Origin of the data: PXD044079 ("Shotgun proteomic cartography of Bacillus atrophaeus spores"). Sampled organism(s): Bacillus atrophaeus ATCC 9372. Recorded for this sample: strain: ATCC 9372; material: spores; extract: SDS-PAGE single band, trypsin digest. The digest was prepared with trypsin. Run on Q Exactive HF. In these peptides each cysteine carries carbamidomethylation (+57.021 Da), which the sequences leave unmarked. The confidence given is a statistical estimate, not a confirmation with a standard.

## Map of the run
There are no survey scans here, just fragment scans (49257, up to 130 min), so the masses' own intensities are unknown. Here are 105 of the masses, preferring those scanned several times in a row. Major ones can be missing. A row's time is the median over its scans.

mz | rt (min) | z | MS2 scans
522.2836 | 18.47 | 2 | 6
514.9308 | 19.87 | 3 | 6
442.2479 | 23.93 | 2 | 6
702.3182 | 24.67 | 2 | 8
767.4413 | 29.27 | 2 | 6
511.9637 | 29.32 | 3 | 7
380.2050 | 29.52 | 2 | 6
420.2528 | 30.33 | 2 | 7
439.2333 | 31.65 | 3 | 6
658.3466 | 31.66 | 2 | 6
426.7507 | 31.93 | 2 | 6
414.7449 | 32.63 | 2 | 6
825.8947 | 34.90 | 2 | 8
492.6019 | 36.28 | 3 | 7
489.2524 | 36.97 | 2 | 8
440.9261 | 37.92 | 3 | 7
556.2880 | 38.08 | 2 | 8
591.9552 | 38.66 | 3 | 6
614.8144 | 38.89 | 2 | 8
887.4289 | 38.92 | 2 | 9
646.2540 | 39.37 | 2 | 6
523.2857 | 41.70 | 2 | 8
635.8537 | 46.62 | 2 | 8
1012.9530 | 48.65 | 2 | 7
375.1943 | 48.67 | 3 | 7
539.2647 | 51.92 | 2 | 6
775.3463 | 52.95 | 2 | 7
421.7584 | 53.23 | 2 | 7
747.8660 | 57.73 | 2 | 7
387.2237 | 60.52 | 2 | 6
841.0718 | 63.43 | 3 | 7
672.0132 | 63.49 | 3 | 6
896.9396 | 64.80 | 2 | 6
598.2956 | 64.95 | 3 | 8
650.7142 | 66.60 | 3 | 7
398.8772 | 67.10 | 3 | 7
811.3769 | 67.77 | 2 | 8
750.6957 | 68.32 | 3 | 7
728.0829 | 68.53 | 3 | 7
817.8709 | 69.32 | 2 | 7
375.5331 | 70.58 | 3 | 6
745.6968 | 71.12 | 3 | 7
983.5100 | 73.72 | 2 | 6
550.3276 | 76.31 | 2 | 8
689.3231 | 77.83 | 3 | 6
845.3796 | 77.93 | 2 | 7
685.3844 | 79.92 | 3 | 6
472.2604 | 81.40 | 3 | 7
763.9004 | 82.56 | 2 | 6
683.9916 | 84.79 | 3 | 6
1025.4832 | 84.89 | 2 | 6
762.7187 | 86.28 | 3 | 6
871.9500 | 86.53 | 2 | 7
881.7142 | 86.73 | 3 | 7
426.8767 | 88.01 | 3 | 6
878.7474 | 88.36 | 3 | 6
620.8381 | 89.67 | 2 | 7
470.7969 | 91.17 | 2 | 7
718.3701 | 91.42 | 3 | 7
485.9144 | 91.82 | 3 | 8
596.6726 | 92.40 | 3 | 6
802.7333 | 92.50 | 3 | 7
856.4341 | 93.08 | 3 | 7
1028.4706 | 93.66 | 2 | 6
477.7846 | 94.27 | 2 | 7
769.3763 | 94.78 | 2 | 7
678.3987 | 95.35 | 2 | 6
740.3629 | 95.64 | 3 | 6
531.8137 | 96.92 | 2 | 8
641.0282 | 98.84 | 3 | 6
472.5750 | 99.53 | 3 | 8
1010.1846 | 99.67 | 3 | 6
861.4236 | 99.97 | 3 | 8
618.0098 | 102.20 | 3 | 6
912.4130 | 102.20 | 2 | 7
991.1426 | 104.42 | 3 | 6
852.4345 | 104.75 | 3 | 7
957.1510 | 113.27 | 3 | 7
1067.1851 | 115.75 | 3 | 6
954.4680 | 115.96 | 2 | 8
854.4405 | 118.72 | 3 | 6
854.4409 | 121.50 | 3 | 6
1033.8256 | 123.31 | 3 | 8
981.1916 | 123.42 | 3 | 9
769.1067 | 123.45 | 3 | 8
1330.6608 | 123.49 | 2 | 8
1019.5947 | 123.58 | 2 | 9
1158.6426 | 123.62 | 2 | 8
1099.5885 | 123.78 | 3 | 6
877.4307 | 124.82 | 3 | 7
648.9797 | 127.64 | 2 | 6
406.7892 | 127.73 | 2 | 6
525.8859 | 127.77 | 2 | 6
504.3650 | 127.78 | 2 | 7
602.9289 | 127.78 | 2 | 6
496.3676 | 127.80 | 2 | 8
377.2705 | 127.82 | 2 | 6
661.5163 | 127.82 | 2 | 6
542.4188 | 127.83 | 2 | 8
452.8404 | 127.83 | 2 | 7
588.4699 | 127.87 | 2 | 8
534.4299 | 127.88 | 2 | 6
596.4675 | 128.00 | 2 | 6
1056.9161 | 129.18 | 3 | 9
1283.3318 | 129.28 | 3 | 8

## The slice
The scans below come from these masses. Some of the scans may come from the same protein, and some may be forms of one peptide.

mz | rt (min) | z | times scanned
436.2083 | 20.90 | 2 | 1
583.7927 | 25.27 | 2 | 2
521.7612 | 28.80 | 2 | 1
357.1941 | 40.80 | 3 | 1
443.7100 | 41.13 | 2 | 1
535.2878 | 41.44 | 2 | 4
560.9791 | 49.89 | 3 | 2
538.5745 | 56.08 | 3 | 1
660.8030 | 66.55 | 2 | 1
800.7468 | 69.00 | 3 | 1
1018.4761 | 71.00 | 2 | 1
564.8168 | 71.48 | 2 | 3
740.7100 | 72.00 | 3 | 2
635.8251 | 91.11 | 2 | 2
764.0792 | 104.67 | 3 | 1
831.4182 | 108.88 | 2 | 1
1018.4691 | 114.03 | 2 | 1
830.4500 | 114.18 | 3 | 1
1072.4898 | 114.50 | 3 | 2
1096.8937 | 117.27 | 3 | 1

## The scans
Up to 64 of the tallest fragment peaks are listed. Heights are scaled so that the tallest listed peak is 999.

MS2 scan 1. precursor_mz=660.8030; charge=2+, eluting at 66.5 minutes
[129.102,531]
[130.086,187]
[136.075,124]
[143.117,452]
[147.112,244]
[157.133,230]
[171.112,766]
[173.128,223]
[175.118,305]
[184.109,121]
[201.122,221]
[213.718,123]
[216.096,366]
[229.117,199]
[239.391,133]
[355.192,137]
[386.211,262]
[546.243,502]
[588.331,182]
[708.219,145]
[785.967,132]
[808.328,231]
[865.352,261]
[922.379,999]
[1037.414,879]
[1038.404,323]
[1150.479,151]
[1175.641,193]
Proposed sequence: VALDGGFDCPNR
Certainty: confident
From: Fe-S oxidoreductase (BATR1942_13025, A0ABN3ZD83)
Explained peaks: 143.117 a2; 171.112 b2; 175.118 y1; 201.122 internal LD-CO; 229.117 internal LD; 386.211 y3; 546.243 y4; 808.328 y6; 865.352 y7; 922.379 y8; 1037.414 y9; 1150.479 y10

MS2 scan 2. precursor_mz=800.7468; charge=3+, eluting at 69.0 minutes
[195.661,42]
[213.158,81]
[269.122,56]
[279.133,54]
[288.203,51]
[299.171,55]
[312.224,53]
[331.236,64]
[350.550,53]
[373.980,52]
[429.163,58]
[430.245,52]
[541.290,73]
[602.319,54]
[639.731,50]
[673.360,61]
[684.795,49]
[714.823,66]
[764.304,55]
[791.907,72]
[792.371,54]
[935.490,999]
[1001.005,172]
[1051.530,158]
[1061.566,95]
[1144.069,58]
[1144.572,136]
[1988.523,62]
Proposed sequence: IGQTMPTSLRETGQGGLAATPTGR
Certainty: fairly confident
From: L-serine dehydratase (BATR1942_05725, A0ABM5LW52)
Explained peaks: 299.171 b3; 430.245 y4; 602.319 y6; 673.360 y7; 935.490 b19++; 1001.005 y20++; 1051.530 y21++; 1144.069 y23++; 1144.572 y23++ M+1

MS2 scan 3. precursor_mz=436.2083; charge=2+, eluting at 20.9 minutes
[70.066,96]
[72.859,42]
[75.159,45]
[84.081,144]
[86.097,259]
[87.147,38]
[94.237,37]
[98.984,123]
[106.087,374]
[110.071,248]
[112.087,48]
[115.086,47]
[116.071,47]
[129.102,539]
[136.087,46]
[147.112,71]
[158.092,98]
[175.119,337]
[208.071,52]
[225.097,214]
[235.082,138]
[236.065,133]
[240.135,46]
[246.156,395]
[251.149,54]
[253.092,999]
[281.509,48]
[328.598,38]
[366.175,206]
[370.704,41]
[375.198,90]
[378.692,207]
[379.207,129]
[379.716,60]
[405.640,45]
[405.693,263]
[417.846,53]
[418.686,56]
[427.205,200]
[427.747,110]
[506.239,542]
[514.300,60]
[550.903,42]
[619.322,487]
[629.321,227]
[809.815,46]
Proposed sequence: DHLMEAR
Certainty: confident
From: Aryl-phospho-beta-d-glucosidase (BATR1942_17655, A0ABN3ZHN1)
Explained peaks: 86.097 immonium L/I; 110.071 immonium H; 112.087 immonium R-NH3; 158.092 y1-NH3; 175.119 y1; 225.097 a2; 235.082 b2-H2O; 246.156 y2; 251.149 internal HL; 253.092 b2; 366.175 b3; 375.198 y3; 378.692 y6++; 427.205 precursor-H2O++; 506.239 y4; 619.322 y5

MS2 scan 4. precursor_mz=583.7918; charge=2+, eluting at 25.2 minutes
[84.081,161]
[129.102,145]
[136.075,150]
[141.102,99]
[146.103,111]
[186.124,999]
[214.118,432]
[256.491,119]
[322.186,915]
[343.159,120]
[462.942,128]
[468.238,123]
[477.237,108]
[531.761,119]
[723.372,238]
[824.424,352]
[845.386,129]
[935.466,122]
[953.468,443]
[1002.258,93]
Proposed sequence: NVETGTKDFR
Certainty: fairly confident
From: Uracil phosphoribosyltransferase (upp, A0ABM5M1W8)
Explained peaks: 84.081 immonium K-NH3; 186.124 a2; 214.118 b2; 322.186 y2; 343.159 b3; 468.238 y8-H2O++; 477.237 y8++; 723.372 y6; 824.424 y7; 845.386 b8; 935.466 y8-H2O; 953.468 y8

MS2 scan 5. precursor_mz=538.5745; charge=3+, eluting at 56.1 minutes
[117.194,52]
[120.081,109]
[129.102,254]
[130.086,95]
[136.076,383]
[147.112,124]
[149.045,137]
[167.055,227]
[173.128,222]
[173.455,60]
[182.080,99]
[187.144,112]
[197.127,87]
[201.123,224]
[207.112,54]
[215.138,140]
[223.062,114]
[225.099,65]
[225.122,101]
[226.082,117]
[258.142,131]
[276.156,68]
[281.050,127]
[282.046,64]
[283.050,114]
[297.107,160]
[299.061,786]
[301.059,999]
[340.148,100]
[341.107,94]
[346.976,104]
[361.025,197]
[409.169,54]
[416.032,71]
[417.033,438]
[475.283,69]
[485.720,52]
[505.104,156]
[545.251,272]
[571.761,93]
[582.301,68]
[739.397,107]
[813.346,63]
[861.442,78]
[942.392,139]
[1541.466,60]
Proposed sequence: ENDISIEMHPGDEK
Certainty: fairly confident
From: Aryl-phospho-beta-d-glucosidase (BATR1942_17655, A0ABN3ZHN1)
Explained peaks: 129.102 y1-H2O; 130.086 y1-NH3; 147.112 y1; 226.082 b2-H2O; 258.142 y2-H2O; 276.156 y2; 341.107 b3-H2O; 545.251 y5; 571.761 y10++; 813.346 y7; 942.392 y8

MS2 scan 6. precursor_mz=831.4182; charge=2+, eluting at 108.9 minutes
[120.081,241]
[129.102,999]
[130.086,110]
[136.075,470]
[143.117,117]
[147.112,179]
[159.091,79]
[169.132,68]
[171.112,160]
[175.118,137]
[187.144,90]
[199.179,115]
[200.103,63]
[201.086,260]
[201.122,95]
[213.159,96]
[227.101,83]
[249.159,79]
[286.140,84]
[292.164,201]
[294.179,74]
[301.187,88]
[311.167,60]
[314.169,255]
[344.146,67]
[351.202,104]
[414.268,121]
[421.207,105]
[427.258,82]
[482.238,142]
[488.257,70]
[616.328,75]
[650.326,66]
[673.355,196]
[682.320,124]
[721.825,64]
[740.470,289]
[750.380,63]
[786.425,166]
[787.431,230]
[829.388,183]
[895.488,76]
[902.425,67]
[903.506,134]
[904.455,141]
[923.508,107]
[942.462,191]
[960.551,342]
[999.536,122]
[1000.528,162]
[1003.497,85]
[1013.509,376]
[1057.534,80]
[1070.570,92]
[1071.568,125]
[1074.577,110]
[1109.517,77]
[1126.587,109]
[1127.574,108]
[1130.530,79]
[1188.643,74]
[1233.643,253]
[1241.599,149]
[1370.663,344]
Proposed sequence: YKEDIALFAEMGFK
Certainty: confident
From: Aryl-phospho-beta-d-glucosidase (BATR1942_17655, A0ABN3ZHN1)
Explained peaks: 120.081 immonium F; 129.102 y1-H2O; 130.086 y1-NH3; 136.075 immonium Y; 147.112 y1; 292.164 b2; 294.179 y2; 351.202 y3; 421.207 b3; 482.238 y4; 682.320 y6; 829.388 y7; 942.462 y8; 1013.509 y9; 1126.587 y10; 1241.599 y11; 1370.663 y12

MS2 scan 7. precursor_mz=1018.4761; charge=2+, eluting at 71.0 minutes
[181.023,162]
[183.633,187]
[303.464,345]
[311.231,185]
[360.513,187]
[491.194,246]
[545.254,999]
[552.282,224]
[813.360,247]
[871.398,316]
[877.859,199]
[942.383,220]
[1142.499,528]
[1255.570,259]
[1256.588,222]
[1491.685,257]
Compared with scan 5, the neutral mass is about 422.24 Da heavier. Recurring here: that scan's y5, y7 and y8.
Proposed sequence: FFKENDISIEMHPGDEK
Certainty: fairly confident
From: Aryl-phospho-beta-d-glucosidase (BATR1942_17655, A0ABN3ZHN1)
Explained peaks: 545.254 y5; 552.282 b4; 813.360 y7; 871.398 y15++; 942.383 y8; 1142.499 y10; 1255.570 y11; 1491.685 b12

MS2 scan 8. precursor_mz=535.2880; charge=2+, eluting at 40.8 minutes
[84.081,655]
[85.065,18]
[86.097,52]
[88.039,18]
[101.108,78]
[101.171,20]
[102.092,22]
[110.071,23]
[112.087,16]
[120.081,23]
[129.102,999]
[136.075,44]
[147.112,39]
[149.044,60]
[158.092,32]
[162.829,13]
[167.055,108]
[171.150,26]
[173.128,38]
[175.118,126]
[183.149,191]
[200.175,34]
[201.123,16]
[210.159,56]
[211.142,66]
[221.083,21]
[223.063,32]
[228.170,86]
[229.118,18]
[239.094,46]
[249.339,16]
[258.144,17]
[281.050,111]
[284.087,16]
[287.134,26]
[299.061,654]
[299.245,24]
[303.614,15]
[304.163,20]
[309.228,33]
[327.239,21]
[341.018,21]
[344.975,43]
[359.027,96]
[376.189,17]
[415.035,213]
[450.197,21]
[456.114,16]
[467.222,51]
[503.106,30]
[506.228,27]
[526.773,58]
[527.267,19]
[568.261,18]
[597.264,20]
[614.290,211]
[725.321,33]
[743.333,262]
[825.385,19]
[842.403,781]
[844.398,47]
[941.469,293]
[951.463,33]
Proposed sequence: KVVEFYER
Certainty: confident
From: Aryl-phospho-beta-d-glucosidase (BATR1942_17655, A0ABN3ZHN1)
Explained peaks: 84.081 immonium K-NH3; 101.108 a1; 112.087 immonium R-NH3; 120.081 immonium F; 136.075 immonium Y; 158.092 y1-NH3; 175.118 y1; 200.175 a2; 210.159 b2-H2O; 211.142 b2-NH3; 228.170 b2; 287.134 y2-NH3; 299.245 a3; 304.163 y2; 309.228 b3-H2O; 327.239 b3; 450.197 y3-NH3; 467.222 y3; 526.773 precursor-NH3++; 597.264 y4-NH3; 614.290 y4; 725.321 y5-H2O; 743.333 y5; 825.385 y6-NH3; 842.403 y6; 941.469 y7

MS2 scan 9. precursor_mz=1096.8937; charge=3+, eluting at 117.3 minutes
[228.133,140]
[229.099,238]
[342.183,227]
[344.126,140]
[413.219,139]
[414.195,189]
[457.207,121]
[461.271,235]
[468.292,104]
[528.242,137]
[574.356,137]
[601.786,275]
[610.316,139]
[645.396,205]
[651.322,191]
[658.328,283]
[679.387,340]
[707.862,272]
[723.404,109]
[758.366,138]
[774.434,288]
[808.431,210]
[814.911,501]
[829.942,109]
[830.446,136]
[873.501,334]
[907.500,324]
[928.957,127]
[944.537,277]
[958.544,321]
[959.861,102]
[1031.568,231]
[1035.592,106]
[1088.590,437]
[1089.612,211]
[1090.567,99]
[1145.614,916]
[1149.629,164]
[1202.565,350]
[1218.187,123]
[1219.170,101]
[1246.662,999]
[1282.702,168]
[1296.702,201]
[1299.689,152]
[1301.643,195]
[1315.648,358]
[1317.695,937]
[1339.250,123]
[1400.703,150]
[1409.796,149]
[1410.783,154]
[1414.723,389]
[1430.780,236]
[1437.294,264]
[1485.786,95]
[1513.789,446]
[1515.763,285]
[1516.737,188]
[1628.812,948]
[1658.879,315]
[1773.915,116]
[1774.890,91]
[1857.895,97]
Proposed sequence: LPSDVEEREFIVVDPMLATGGSAVEAINSLK at M+2
Certainty: fairly confident
From: Uracil phosphoribosyltransferase (upp, A0ABM5M1W8)
Explained peaks: 228.133 internal IN; 229.099 internal PM; 342.183 internal PML; 344.126 internal DPM; 413.219 internal PMLA; 457.207 internal DPML; 461.271 y4; 574.356 y5; 601.786 b10++; 645.396 y6; 658.328 b11++; 707.862 b12++; 774.434 y7; 814.911 b14++; 829.942 y17++; 830.446 y17++ M+1; 873.501 y8; 928.957 b16++; 944.537 y9; 1031.568 y10; 1088.590 y11; 1145.614 y12; 1202.565 b10; 1246.662 y13; 1299.689 y14-H2O; 1315.648 b11; 1317.695 y14; 1414.723 b12; 1430.780 y15; 1485.786 a13; 1513.789 b13; 1628.812 b14; 1658.879 y17; 1773.915 y18

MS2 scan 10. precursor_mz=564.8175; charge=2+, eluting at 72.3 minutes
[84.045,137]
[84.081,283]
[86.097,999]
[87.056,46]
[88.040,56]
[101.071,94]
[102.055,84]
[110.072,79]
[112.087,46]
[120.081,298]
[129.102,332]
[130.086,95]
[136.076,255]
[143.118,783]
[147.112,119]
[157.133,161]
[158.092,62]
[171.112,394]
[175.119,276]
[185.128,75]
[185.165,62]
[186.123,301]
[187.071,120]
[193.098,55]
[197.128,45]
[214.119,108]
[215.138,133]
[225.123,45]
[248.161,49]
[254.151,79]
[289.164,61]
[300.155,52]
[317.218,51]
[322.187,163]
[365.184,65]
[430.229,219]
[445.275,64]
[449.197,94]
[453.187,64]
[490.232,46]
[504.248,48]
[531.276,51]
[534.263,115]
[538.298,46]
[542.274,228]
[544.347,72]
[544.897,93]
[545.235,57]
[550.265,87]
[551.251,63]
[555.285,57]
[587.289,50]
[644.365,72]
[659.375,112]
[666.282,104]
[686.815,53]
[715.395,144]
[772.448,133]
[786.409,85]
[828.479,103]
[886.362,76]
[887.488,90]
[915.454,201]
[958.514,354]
Proposed sequence: AVADLDVQGIK
Certainty: confident
From: Fe-S oxidoreductase (BATR1942_13025, A0ABN3ZD83)
Explained peaks: 84.045 immonium Q-NH3; 84.081 immonium K-NH3; 86.097 immonium L/I; 88.040 immonium D; 101.071 immonium Q; 129.102 y1-H2O; 130.086 y1-NH3; 143.118 a2; 147.112 y1; 171.112 b2; 300.155 internal ADL; 317.218 y3; 445.275 y4; 544.347 y5; 659.375 y6; 772.448 y7; 887.488 y8; 958.514 y9

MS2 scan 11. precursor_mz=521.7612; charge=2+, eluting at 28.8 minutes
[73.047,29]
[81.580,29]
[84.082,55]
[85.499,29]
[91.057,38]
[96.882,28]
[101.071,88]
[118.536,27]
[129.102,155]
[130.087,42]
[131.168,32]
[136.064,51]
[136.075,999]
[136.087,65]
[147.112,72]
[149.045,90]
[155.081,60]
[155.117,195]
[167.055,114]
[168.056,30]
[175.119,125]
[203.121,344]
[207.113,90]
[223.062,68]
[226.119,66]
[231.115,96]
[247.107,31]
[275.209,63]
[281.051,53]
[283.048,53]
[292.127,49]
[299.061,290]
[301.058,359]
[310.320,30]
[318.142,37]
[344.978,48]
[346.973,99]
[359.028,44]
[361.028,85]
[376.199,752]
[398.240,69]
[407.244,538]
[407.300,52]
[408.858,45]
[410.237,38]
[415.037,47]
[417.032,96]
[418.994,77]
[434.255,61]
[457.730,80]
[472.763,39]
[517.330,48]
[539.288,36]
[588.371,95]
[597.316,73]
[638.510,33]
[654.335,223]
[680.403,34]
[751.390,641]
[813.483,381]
Proposed sequence: GAYPGYMKR
Certainty: confident
From: Aryl-phospho-beta-d-glucosidase (BATR1942_17655, A0ABN3ZHN1)
Explained peaks: 84.082 immonium K-NH3; 101.071 a2; 136.075 immonium Y; 155.081 internal PG; 175.119 y1; 292.127 b3; 318.142 internal YPG; 376.199 y6++; 434.255 y3; 457.730 y7++; 597.316 y4; 654.335 y5; 751.390 y6

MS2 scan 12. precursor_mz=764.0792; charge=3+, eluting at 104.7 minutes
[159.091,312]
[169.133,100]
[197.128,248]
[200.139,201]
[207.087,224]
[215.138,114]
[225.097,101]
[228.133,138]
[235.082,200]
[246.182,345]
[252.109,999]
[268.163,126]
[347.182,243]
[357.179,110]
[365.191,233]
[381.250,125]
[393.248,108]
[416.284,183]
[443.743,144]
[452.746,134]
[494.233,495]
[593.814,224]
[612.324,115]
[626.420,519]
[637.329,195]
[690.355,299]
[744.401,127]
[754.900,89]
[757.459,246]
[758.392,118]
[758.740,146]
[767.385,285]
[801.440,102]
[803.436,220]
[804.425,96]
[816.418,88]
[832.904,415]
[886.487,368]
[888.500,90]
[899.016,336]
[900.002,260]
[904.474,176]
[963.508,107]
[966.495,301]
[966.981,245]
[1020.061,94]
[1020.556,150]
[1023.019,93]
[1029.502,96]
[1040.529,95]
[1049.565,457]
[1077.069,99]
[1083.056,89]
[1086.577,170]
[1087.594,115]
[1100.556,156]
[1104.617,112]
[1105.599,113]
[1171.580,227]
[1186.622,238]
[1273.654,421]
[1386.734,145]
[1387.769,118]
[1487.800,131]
Proposed sequence: HNIEPVITISHYEMPLGLVK
Certainty: confident
From: Aryl-phospho-beta-d-glucosidase (BATR1942_17655, A0ABN3ZHN1)
Explained peaks: 169.133 internal PV-CO; 197.128 internal PV; 200.139 internal NI-CO; 207.087 internal SH-H2O; 215.138 internal IT; 225.097 internal SH; 228.133 internal NI; 235.082 b2-NH3; 246.182 y2; 252.109 b2; 268.163 internal PLG; 347.182 b3-H2O; 365.191 b3; 381.250 internal PLGL; 416.284 y4; 443.743 b8-H2O++; 452.746 b8++; 494.233 b4; 593.814 y10++; 612.324 b11-H2O++; 626.420 y6; 637.329 y11++; 690.355 b6; 744.401 y13++; 757.459 y7; 758.392 precursor-NH3+++; 767.385 b13++; 803.436 b7; 832.904 b14++; 904.474 b8; 963.508 y17++; 1020.061 y18++; 1020.556 y18++ M+1; 1023.019 b18++; 1049.565 y9; 1086.577 b10-H2O; 1186.622 y10; 1273.654 y11; 1386.734 y12; 1487.800 y13

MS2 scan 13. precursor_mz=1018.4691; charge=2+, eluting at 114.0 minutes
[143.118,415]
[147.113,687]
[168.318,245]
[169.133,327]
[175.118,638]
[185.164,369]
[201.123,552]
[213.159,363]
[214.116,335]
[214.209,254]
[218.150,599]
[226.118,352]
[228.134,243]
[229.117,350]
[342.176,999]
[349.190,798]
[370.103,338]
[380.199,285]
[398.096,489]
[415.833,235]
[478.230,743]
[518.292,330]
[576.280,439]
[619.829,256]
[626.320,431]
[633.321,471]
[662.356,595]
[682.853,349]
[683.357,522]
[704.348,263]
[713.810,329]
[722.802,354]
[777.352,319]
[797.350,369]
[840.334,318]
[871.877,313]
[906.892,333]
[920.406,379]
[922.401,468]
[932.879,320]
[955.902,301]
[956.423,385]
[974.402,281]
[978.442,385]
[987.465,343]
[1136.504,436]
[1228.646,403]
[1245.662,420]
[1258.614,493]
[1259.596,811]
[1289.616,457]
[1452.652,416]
Proposed sequence: unassigned

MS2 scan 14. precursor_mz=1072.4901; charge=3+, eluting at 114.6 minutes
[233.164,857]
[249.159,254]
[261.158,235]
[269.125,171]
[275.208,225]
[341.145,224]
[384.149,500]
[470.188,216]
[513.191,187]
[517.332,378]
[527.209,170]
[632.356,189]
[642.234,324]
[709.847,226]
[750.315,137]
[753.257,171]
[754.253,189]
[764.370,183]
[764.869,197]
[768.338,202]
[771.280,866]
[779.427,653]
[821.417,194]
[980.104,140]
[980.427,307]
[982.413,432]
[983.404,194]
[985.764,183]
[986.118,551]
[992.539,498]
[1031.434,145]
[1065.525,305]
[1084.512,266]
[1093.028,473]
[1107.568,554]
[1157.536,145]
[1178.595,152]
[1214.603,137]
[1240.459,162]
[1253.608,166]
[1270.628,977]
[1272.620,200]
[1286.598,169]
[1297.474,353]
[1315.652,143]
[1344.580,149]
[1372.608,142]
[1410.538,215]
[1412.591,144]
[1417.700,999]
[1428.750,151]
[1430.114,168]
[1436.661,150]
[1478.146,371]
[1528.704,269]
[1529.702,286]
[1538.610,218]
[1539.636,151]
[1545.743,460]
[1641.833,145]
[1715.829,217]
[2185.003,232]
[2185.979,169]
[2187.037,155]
Proposed sequence: IFPNGDEEEPNEEGLQFYDNVFDELKK
Certainty: confident
From: Aryl-phospho-beta-d-glucosidase (BATR1942_17655, A0ABN3ZHN1)
Explained peaks: 233.164 a2; 261.158 b2; 269.125 internal PNG; 275.208 y2; 341.145 internal EPN; 384.149 internal PNGD; 470.188 internal EEPN; 513.191 internal PNGDE; 517.332 y4; 527.209 internal PNEEG; 632.356 y5; 642.234 internal PNGDEE; 764.370 y12-H2O++; 764.869 y12-NH3++; 779.427 y6; 821.417 y13-NH3++; 992.539 y8; 1031.434 b9; 1084.512 y18-NH3++; 1093.028 y18++; 1107.568 y9; 1157.536 y19++; 1253.608 y10-NH3; 1270.628 y10; 1286.598 y21++; 1372.608 y23++; 1417.700 y11; 1478.146 y25++; 1528.704 y12-NH3; 1529.702 y12-NH3 M+1; 1539.636 b14-H2O; 1545.743 y12; 1641.833 y13-NH3; 2185.003 y18

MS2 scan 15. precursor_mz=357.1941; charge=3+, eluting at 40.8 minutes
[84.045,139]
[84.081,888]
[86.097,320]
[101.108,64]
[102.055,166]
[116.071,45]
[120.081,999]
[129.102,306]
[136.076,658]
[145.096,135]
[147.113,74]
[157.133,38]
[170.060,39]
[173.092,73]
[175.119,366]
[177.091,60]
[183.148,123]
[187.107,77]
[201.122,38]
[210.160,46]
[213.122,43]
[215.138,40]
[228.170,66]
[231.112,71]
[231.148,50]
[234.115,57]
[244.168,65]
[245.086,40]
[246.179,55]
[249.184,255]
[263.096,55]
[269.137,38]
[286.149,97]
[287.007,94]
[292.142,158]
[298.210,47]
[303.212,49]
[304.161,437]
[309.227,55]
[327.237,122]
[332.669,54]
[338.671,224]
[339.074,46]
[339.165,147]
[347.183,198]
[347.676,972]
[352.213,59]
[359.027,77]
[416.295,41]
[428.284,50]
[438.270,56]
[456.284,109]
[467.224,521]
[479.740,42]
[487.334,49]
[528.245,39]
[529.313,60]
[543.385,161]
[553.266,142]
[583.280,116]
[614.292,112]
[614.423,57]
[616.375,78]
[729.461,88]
Same neutral mass as scan 8, at another charge and at about the same time. Recurring here: that scan's b2, b3, y1, y2, y3 and y4.
Proposed sequence: KVVEFYER
Certainty: confident
From: Aryl-phospho-beta-d-glucosidase (BATR1942_17655, A0ABN3ZHN1)
Explained peaks: 84.045 immonium E-H2O; 84.081 immonium K-NH3; 101.108 a1; 102.055 immonium E; 120.081 immonium F; 136.076 immonium Y; 175.119 y1; 210.160 b2-H2O; 228.170 b2; 234.115 y3++; 286.149 y2-H2O; 304.161 y2; 309.227 b3-H2O; 327.237 b3; 428.284 a4; 438.270 b4-H2O; 456.284 b4; 467.224 y3; 614.292 y4

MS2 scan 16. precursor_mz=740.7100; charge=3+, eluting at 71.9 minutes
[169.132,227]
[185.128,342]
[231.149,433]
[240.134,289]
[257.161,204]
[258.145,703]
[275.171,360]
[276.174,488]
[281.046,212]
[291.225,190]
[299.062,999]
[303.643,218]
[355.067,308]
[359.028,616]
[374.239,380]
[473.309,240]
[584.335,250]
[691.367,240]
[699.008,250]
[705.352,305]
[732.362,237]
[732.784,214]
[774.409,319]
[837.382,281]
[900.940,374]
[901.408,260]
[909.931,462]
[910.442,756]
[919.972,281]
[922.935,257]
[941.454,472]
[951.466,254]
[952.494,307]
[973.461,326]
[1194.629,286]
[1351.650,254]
Proposed sequence: no confident match

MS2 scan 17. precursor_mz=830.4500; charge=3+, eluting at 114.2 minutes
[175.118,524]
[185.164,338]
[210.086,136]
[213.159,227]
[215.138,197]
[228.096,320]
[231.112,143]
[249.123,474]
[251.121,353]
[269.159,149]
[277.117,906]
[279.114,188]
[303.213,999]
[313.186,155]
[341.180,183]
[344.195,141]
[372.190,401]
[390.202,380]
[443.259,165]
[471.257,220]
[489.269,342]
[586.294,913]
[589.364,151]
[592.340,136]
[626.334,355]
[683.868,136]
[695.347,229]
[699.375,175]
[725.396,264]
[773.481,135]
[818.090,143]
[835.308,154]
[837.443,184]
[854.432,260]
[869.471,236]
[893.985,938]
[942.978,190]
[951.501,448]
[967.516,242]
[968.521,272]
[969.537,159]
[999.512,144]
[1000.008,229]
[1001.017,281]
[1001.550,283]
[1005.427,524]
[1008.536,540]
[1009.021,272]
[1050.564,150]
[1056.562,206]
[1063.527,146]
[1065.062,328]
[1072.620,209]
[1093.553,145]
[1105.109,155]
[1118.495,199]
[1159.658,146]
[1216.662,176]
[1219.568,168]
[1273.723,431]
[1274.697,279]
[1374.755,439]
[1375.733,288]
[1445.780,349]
Proposed sequence: EFIVVDPMLATGGSAVEAINSLKK
Certainty: confident
From: Uracil phosphoribosyltransferase (upp, A0ABM5M1W8)
Explained peaks: 249.123 a2; 277.117 b2; 372.190 b3-H2O; 390.202 b3; 443.259 y8-NH3++; 471.257 b4-H2O; 489.269 b4; 589.364 y5; 773.481 y7; 893.985 y18++; 942.978 y19-NH3++; 951.501 y19++; 1050.564 y21++; 1072.620 y10; 1159.658 y11; 1273.723 y13; 1374.755 y14; 1445.780 y15

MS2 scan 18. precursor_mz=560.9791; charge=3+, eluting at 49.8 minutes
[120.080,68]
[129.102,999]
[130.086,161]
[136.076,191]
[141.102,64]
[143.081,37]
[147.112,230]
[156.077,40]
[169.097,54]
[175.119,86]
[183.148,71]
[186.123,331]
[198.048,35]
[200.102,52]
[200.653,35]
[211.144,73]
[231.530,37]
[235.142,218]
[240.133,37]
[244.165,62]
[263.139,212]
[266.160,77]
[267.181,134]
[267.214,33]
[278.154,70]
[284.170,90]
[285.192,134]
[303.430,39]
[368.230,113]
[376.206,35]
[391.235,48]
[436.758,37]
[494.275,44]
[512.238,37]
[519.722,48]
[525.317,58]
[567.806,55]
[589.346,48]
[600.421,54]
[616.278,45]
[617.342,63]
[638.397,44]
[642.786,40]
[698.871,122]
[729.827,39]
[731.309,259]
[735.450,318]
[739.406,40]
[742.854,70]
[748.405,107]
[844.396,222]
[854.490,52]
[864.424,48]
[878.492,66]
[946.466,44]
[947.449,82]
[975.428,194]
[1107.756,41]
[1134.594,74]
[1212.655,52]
Proposed sequence: GKVYVFDHPLIQHK
Certainty: confident
From: Uracil phosphoribosyltransferase (upp, A0ABM5M1W8)
Explained peaks: 120.080 immonium F; 129.102 y1-H2O; 130.086 y1-NH3; 136.076 immonium Y; 147.112 y1; 169.097 b2-NH3; 183.148 internal PL-CO; 186.123 b2; 211.144 internal PL; 235.142 internal VY-CO; 263.139 internal VY; 266.160 y2-H2O; 267.181 b3-H2O; 284.170 y2; 285.192 b3; 368.230 y6++; 436.758 y7++; 494.275 y8++; 525.317 y4; 567.806 y9++; 589.346 internal PLIQH; 617.342 y10++; 638.397 y5; 698.871 y11++; 735.450 y6; 739.406 y12-H2O++; 748.405 y12++; 1134.594 y9
Probably co-isolated: AWSRDDLMK/2 at m/z 561.27, with 278.154 y2; 391.235 y3; 731.309 b6; 844.396 b7; 864.424 y7; 975.428 b8

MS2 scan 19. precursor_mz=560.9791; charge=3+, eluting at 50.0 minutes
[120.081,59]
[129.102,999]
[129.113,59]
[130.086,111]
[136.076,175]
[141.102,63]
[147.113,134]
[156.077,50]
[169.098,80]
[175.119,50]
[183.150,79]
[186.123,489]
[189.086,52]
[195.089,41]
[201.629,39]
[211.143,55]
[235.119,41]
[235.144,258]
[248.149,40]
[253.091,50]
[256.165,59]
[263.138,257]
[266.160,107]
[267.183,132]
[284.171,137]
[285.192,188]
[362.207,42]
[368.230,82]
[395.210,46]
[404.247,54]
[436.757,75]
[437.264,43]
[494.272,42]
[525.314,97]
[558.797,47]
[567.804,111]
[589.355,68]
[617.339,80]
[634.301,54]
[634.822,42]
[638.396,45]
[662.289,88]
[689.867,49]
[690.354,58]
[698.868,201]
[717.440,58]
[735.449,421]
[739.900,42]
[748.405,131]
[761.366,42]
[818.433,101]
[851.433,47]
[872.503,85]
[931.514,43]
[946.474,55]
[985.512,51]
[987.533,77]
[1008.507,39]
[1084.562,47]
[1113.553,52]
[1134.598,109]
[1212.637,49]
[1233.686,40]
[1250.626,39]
The same precursor as scan 18 and at about the same time. The peaks in common include that scan's y6++, y7++, y8++, y9, y9++, y10++, y11++ and y12++.
Proposed sequence: GKVYVFDHPLIQHK
Certainty: confident
From: Uracil phosphoribosyltransferase (upp, A0ABM5M1W8)
Explained peaks: 120.081 immonium F; 129.102 y1-H2O; 130.086 y1-NH3; 136.076 immonium Y; 147.113 y1; 169.098 b2-NH3; 183.150 internal PL-CO; 186.123 b2; 211.143 internal PL; 235.119 internal HP; 235.144 internal VY-CO; 253.091 internal DH; 263.138 internal VY; 266.160 y2-H2O; 267.183 b3-H2O; 284.171 y2; 285.192 b3; 362.207 internal VYV; 368.230 y6++; 436.757 y7++; 494.272 y8++; 525.314 y4; 558.797 y9-H2O++; 567.804 y9++; 617.339 y10++; 638.396 y5; 689.867 y11-H2O++; 690.354 y11-NH3++; 698.868 y11++; 735.449 y6; 748.405 y12++; 872.503 y7; 946.474 b8; 987.533 y8; 1134.598 y9

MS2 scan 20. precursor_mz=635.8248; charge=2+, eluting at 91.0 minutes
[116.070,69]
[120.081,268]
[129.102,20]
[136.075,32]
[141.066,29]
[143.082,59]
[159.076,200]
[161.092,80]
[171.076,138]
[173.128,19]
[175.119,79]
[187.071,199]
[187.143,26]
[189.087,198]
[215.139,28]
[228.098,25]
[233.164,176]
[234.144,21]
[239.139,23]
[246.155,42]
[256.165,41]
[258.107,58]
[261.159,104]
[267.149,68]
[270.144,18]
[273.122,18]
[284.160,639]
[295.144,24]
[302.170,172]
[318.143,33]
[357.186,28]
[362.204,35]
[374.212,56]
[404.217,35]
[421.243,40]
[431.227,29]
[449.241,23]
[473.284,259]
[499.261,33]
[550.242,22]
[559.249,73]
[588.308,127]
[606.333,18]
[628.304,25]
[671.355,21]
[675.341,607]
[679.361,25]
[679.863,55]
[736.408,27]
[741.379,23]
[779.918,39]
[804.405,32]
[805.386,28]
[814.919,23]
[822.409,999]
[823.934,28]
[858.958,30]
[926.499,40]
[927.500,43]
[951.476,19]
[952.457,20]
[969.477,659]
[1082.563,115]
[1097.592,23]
Proposed sequence: STLFFSDVQAR
Certainty: confident
From: Aryl-phospho-beta-d-glucosidase (BATR1942_17655, A0ABN3ZHN1)
Explained peaks: 120.081 immonium F; 161.092 a2; 171.076 b2-H2O; 175.119 y1; 187.143 internal TL-CO; 189.087 b2; 215.139 internal TL; 233.164 internal LF-CO; 246.155 y2; 261.159 internal LF; 267.149 internal FF-CO; 284.160 b3-H2O; 295.144 internal FF; 302.170 b3; 357.186 y3-NH3; 374.212 y3; 421.243 a4; 431.227 b4-H2O; 449.241 b4; 473.284 y4; 588.308 y5; 675.341 y6; 804.405 y7-H2O; 805.386 y7-NH3; 822.409 y7; 952.457 y8-NH3; 969.477 y8; 1082.563 y9
Probably co-isolated: DAASSIFNGIGKIEHGASK/3 at m/z 634.66, with 187.071 b2; 234.144 y2; 258.107 b3; 362.204 y4; 499.261 y5; 628.304 y6; 926.499 y9

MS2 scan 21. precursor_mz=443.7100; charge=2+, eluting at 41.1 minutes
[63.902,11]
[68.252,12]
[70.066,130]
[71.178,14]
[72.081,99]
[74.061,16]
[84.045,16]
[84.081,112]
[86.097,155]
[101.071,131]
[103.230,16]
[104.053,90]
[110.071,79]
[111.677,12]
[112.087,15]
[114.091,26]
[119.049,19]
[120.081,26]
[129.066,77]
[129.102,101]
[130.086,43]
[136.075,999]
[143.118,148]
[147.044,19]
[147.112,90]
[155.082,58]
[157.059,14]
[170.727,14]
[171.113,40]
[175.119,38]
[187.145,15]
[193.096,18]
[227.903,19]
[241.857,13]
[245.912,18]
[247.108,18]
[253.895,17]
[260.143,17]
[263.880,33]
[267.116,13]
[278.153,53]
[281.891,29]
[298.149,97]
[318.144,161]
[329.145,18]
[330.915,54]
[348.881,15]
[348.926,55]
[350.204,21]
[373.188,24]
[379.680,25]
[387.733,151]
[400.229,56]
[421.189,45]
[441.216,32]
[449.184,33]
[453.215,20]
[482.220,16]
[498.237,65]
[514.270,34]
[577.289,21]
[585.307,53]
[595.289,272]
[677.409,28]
Relative to scan 11, the neutral mass is about 156.10 Da lighter. Moved by the same mass, divided by the ion's charge: scan 11's y3 to 278.153 (y2 here), y4 to 441.216 (y3 here), y5 to 498.237 (y4 here), y6 to 595.289 (y5 here), y6++ to 298.149 (y5++ here).
Proposed sequence: GAYPGYMK
Certainty: confident
From: Aryl-phospho-beta-d-glucosidase (BATR1942_17655, A0ABN3ZHN1)
Explained peaks: 70.066 immonium P; 84.081 immonium K-NH3; 101.071 a2; 104.053 immonium M; 129.066 b2; 129.102 y1-H2O; 130.086 y1-NH3; 136.075 immonium Y; 147.112 y1; 155.082 internal PG; 260.143 y2-H2O; 278.153 y2; 298.149 y5++; 318.144 internal YPG; 379.680 y6++; 441.216 y3; 449.184 internal PGYM; 498.237 y4; 595.289 y5
Probably co-isolated: GLMANPAGR/2 at m/z 443.73, with 171.113 b2; 175.119 y1; 373.188 b4; 400.229 y4; 514.270 y5; 585.307 y6

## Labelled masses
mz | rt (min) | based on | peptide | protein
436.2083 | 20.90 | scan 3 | DHLMEAR | Aryl-phospho-beta-d-glucosidase (A0ABN3ZHN1)
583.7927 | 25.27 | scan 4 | NVETGTKDFR | upp
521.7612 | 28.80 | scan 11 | GAYPGYMKR | Aryl-phospho-beta-d-glucosidase (A0ABN3ZHN1)
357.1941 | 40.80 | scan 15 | KVVEFYER | Aryl-phospho-beta-d-glucosidase (A0ABN3ZHN1)
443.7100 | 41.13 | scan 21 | GAYPGYMK | Aryl-phospho-beta-d-glucosidase (A0ABN3ZHN1)
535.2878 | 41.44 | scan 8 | KVVEFYER | Aryl-phospho-beta-d-glucosidase (A0ABN3ZHN1)
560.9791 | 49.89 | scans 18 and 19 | GKVYVFDHPLIQHK | upp
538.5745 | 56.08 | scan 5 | ENDISIEMHPGDEK | Aryl-phospho-beta-d-glucosidase (A0ABN3ZHN1)
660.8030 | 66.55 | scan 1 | VALDGGFDCPNR | Fe-S oxidoreductase (A0ABN3ZD83)
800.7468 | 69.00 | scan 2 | IGQTMPTSLRETGQGGLAATPTGR | L-serine dehydratase (A0ABM5LW52)
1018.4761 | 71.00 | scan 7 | FFKENDISIEMHPGDEK | Aryl-phospho-beta-d-glucosidase (A0ABN3ZHN1)
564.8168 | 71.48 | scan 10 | AVADLDVQGIK | Fe-S oxidoreductase (A0ABN3ZD83)
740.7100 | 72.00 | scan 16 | unknown | -
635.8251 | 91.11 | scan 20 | STLFFSDVQAR | Aryl-phospho-beta-d-glucosidase (A0ABN3ZHN1)
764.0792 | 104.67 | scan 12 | HNIEPVITISHYEMPLGLVK | Aryl-phospho-beta-d-glucosidase (A0ABN3ZHN1)
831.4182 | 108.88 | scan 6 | YKEDIALFAEMGFK | Aryl-phospho-beta-d-glucosidase (A0ABN3ZHN1)
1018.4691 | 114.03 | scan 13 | unknown | -
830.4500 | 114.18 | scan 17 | EFIVVDPMLATGGSAVEAINSLKK | upp
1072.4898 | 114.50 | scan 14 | IFPNGDEEEPNEEGLQFYDNVFDELKK | Aryl-phospho-beta-d-glucosidase (A0ABN3ZHN1)
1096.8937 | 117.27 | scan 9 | LPSDVEEREFIVVDPMLATGGSAVEAINSLK at M+2 | upp

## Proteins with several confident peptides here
- Scans 1 and 10: 2 peptides of Fe-S oxidoreductase (BATR1942_13025, A0ABN3ZD83). These scans cover residues 34-45 and 214-224 of its 322 residues.
- Scans 3, 5, 6, 7, 8, 11, 12, 14, 15, 20 and 21: 10 peptides of Aryl-phospho-beta-d-glucosidase (BATR1942_17655, A0ABN3ZHN1). These scans cover residues 68-81, 92-138, 147-154, 256-292 and 394-400 of its 469 residues.
- Scans 4, 9, 17, 18 and 19: 4 peptides of Uracil phosphoribosyltransferase (upp, A0ABM5M1W8). These scans cover residues 2-15, 21-30 and 118-149 of its 209 residues.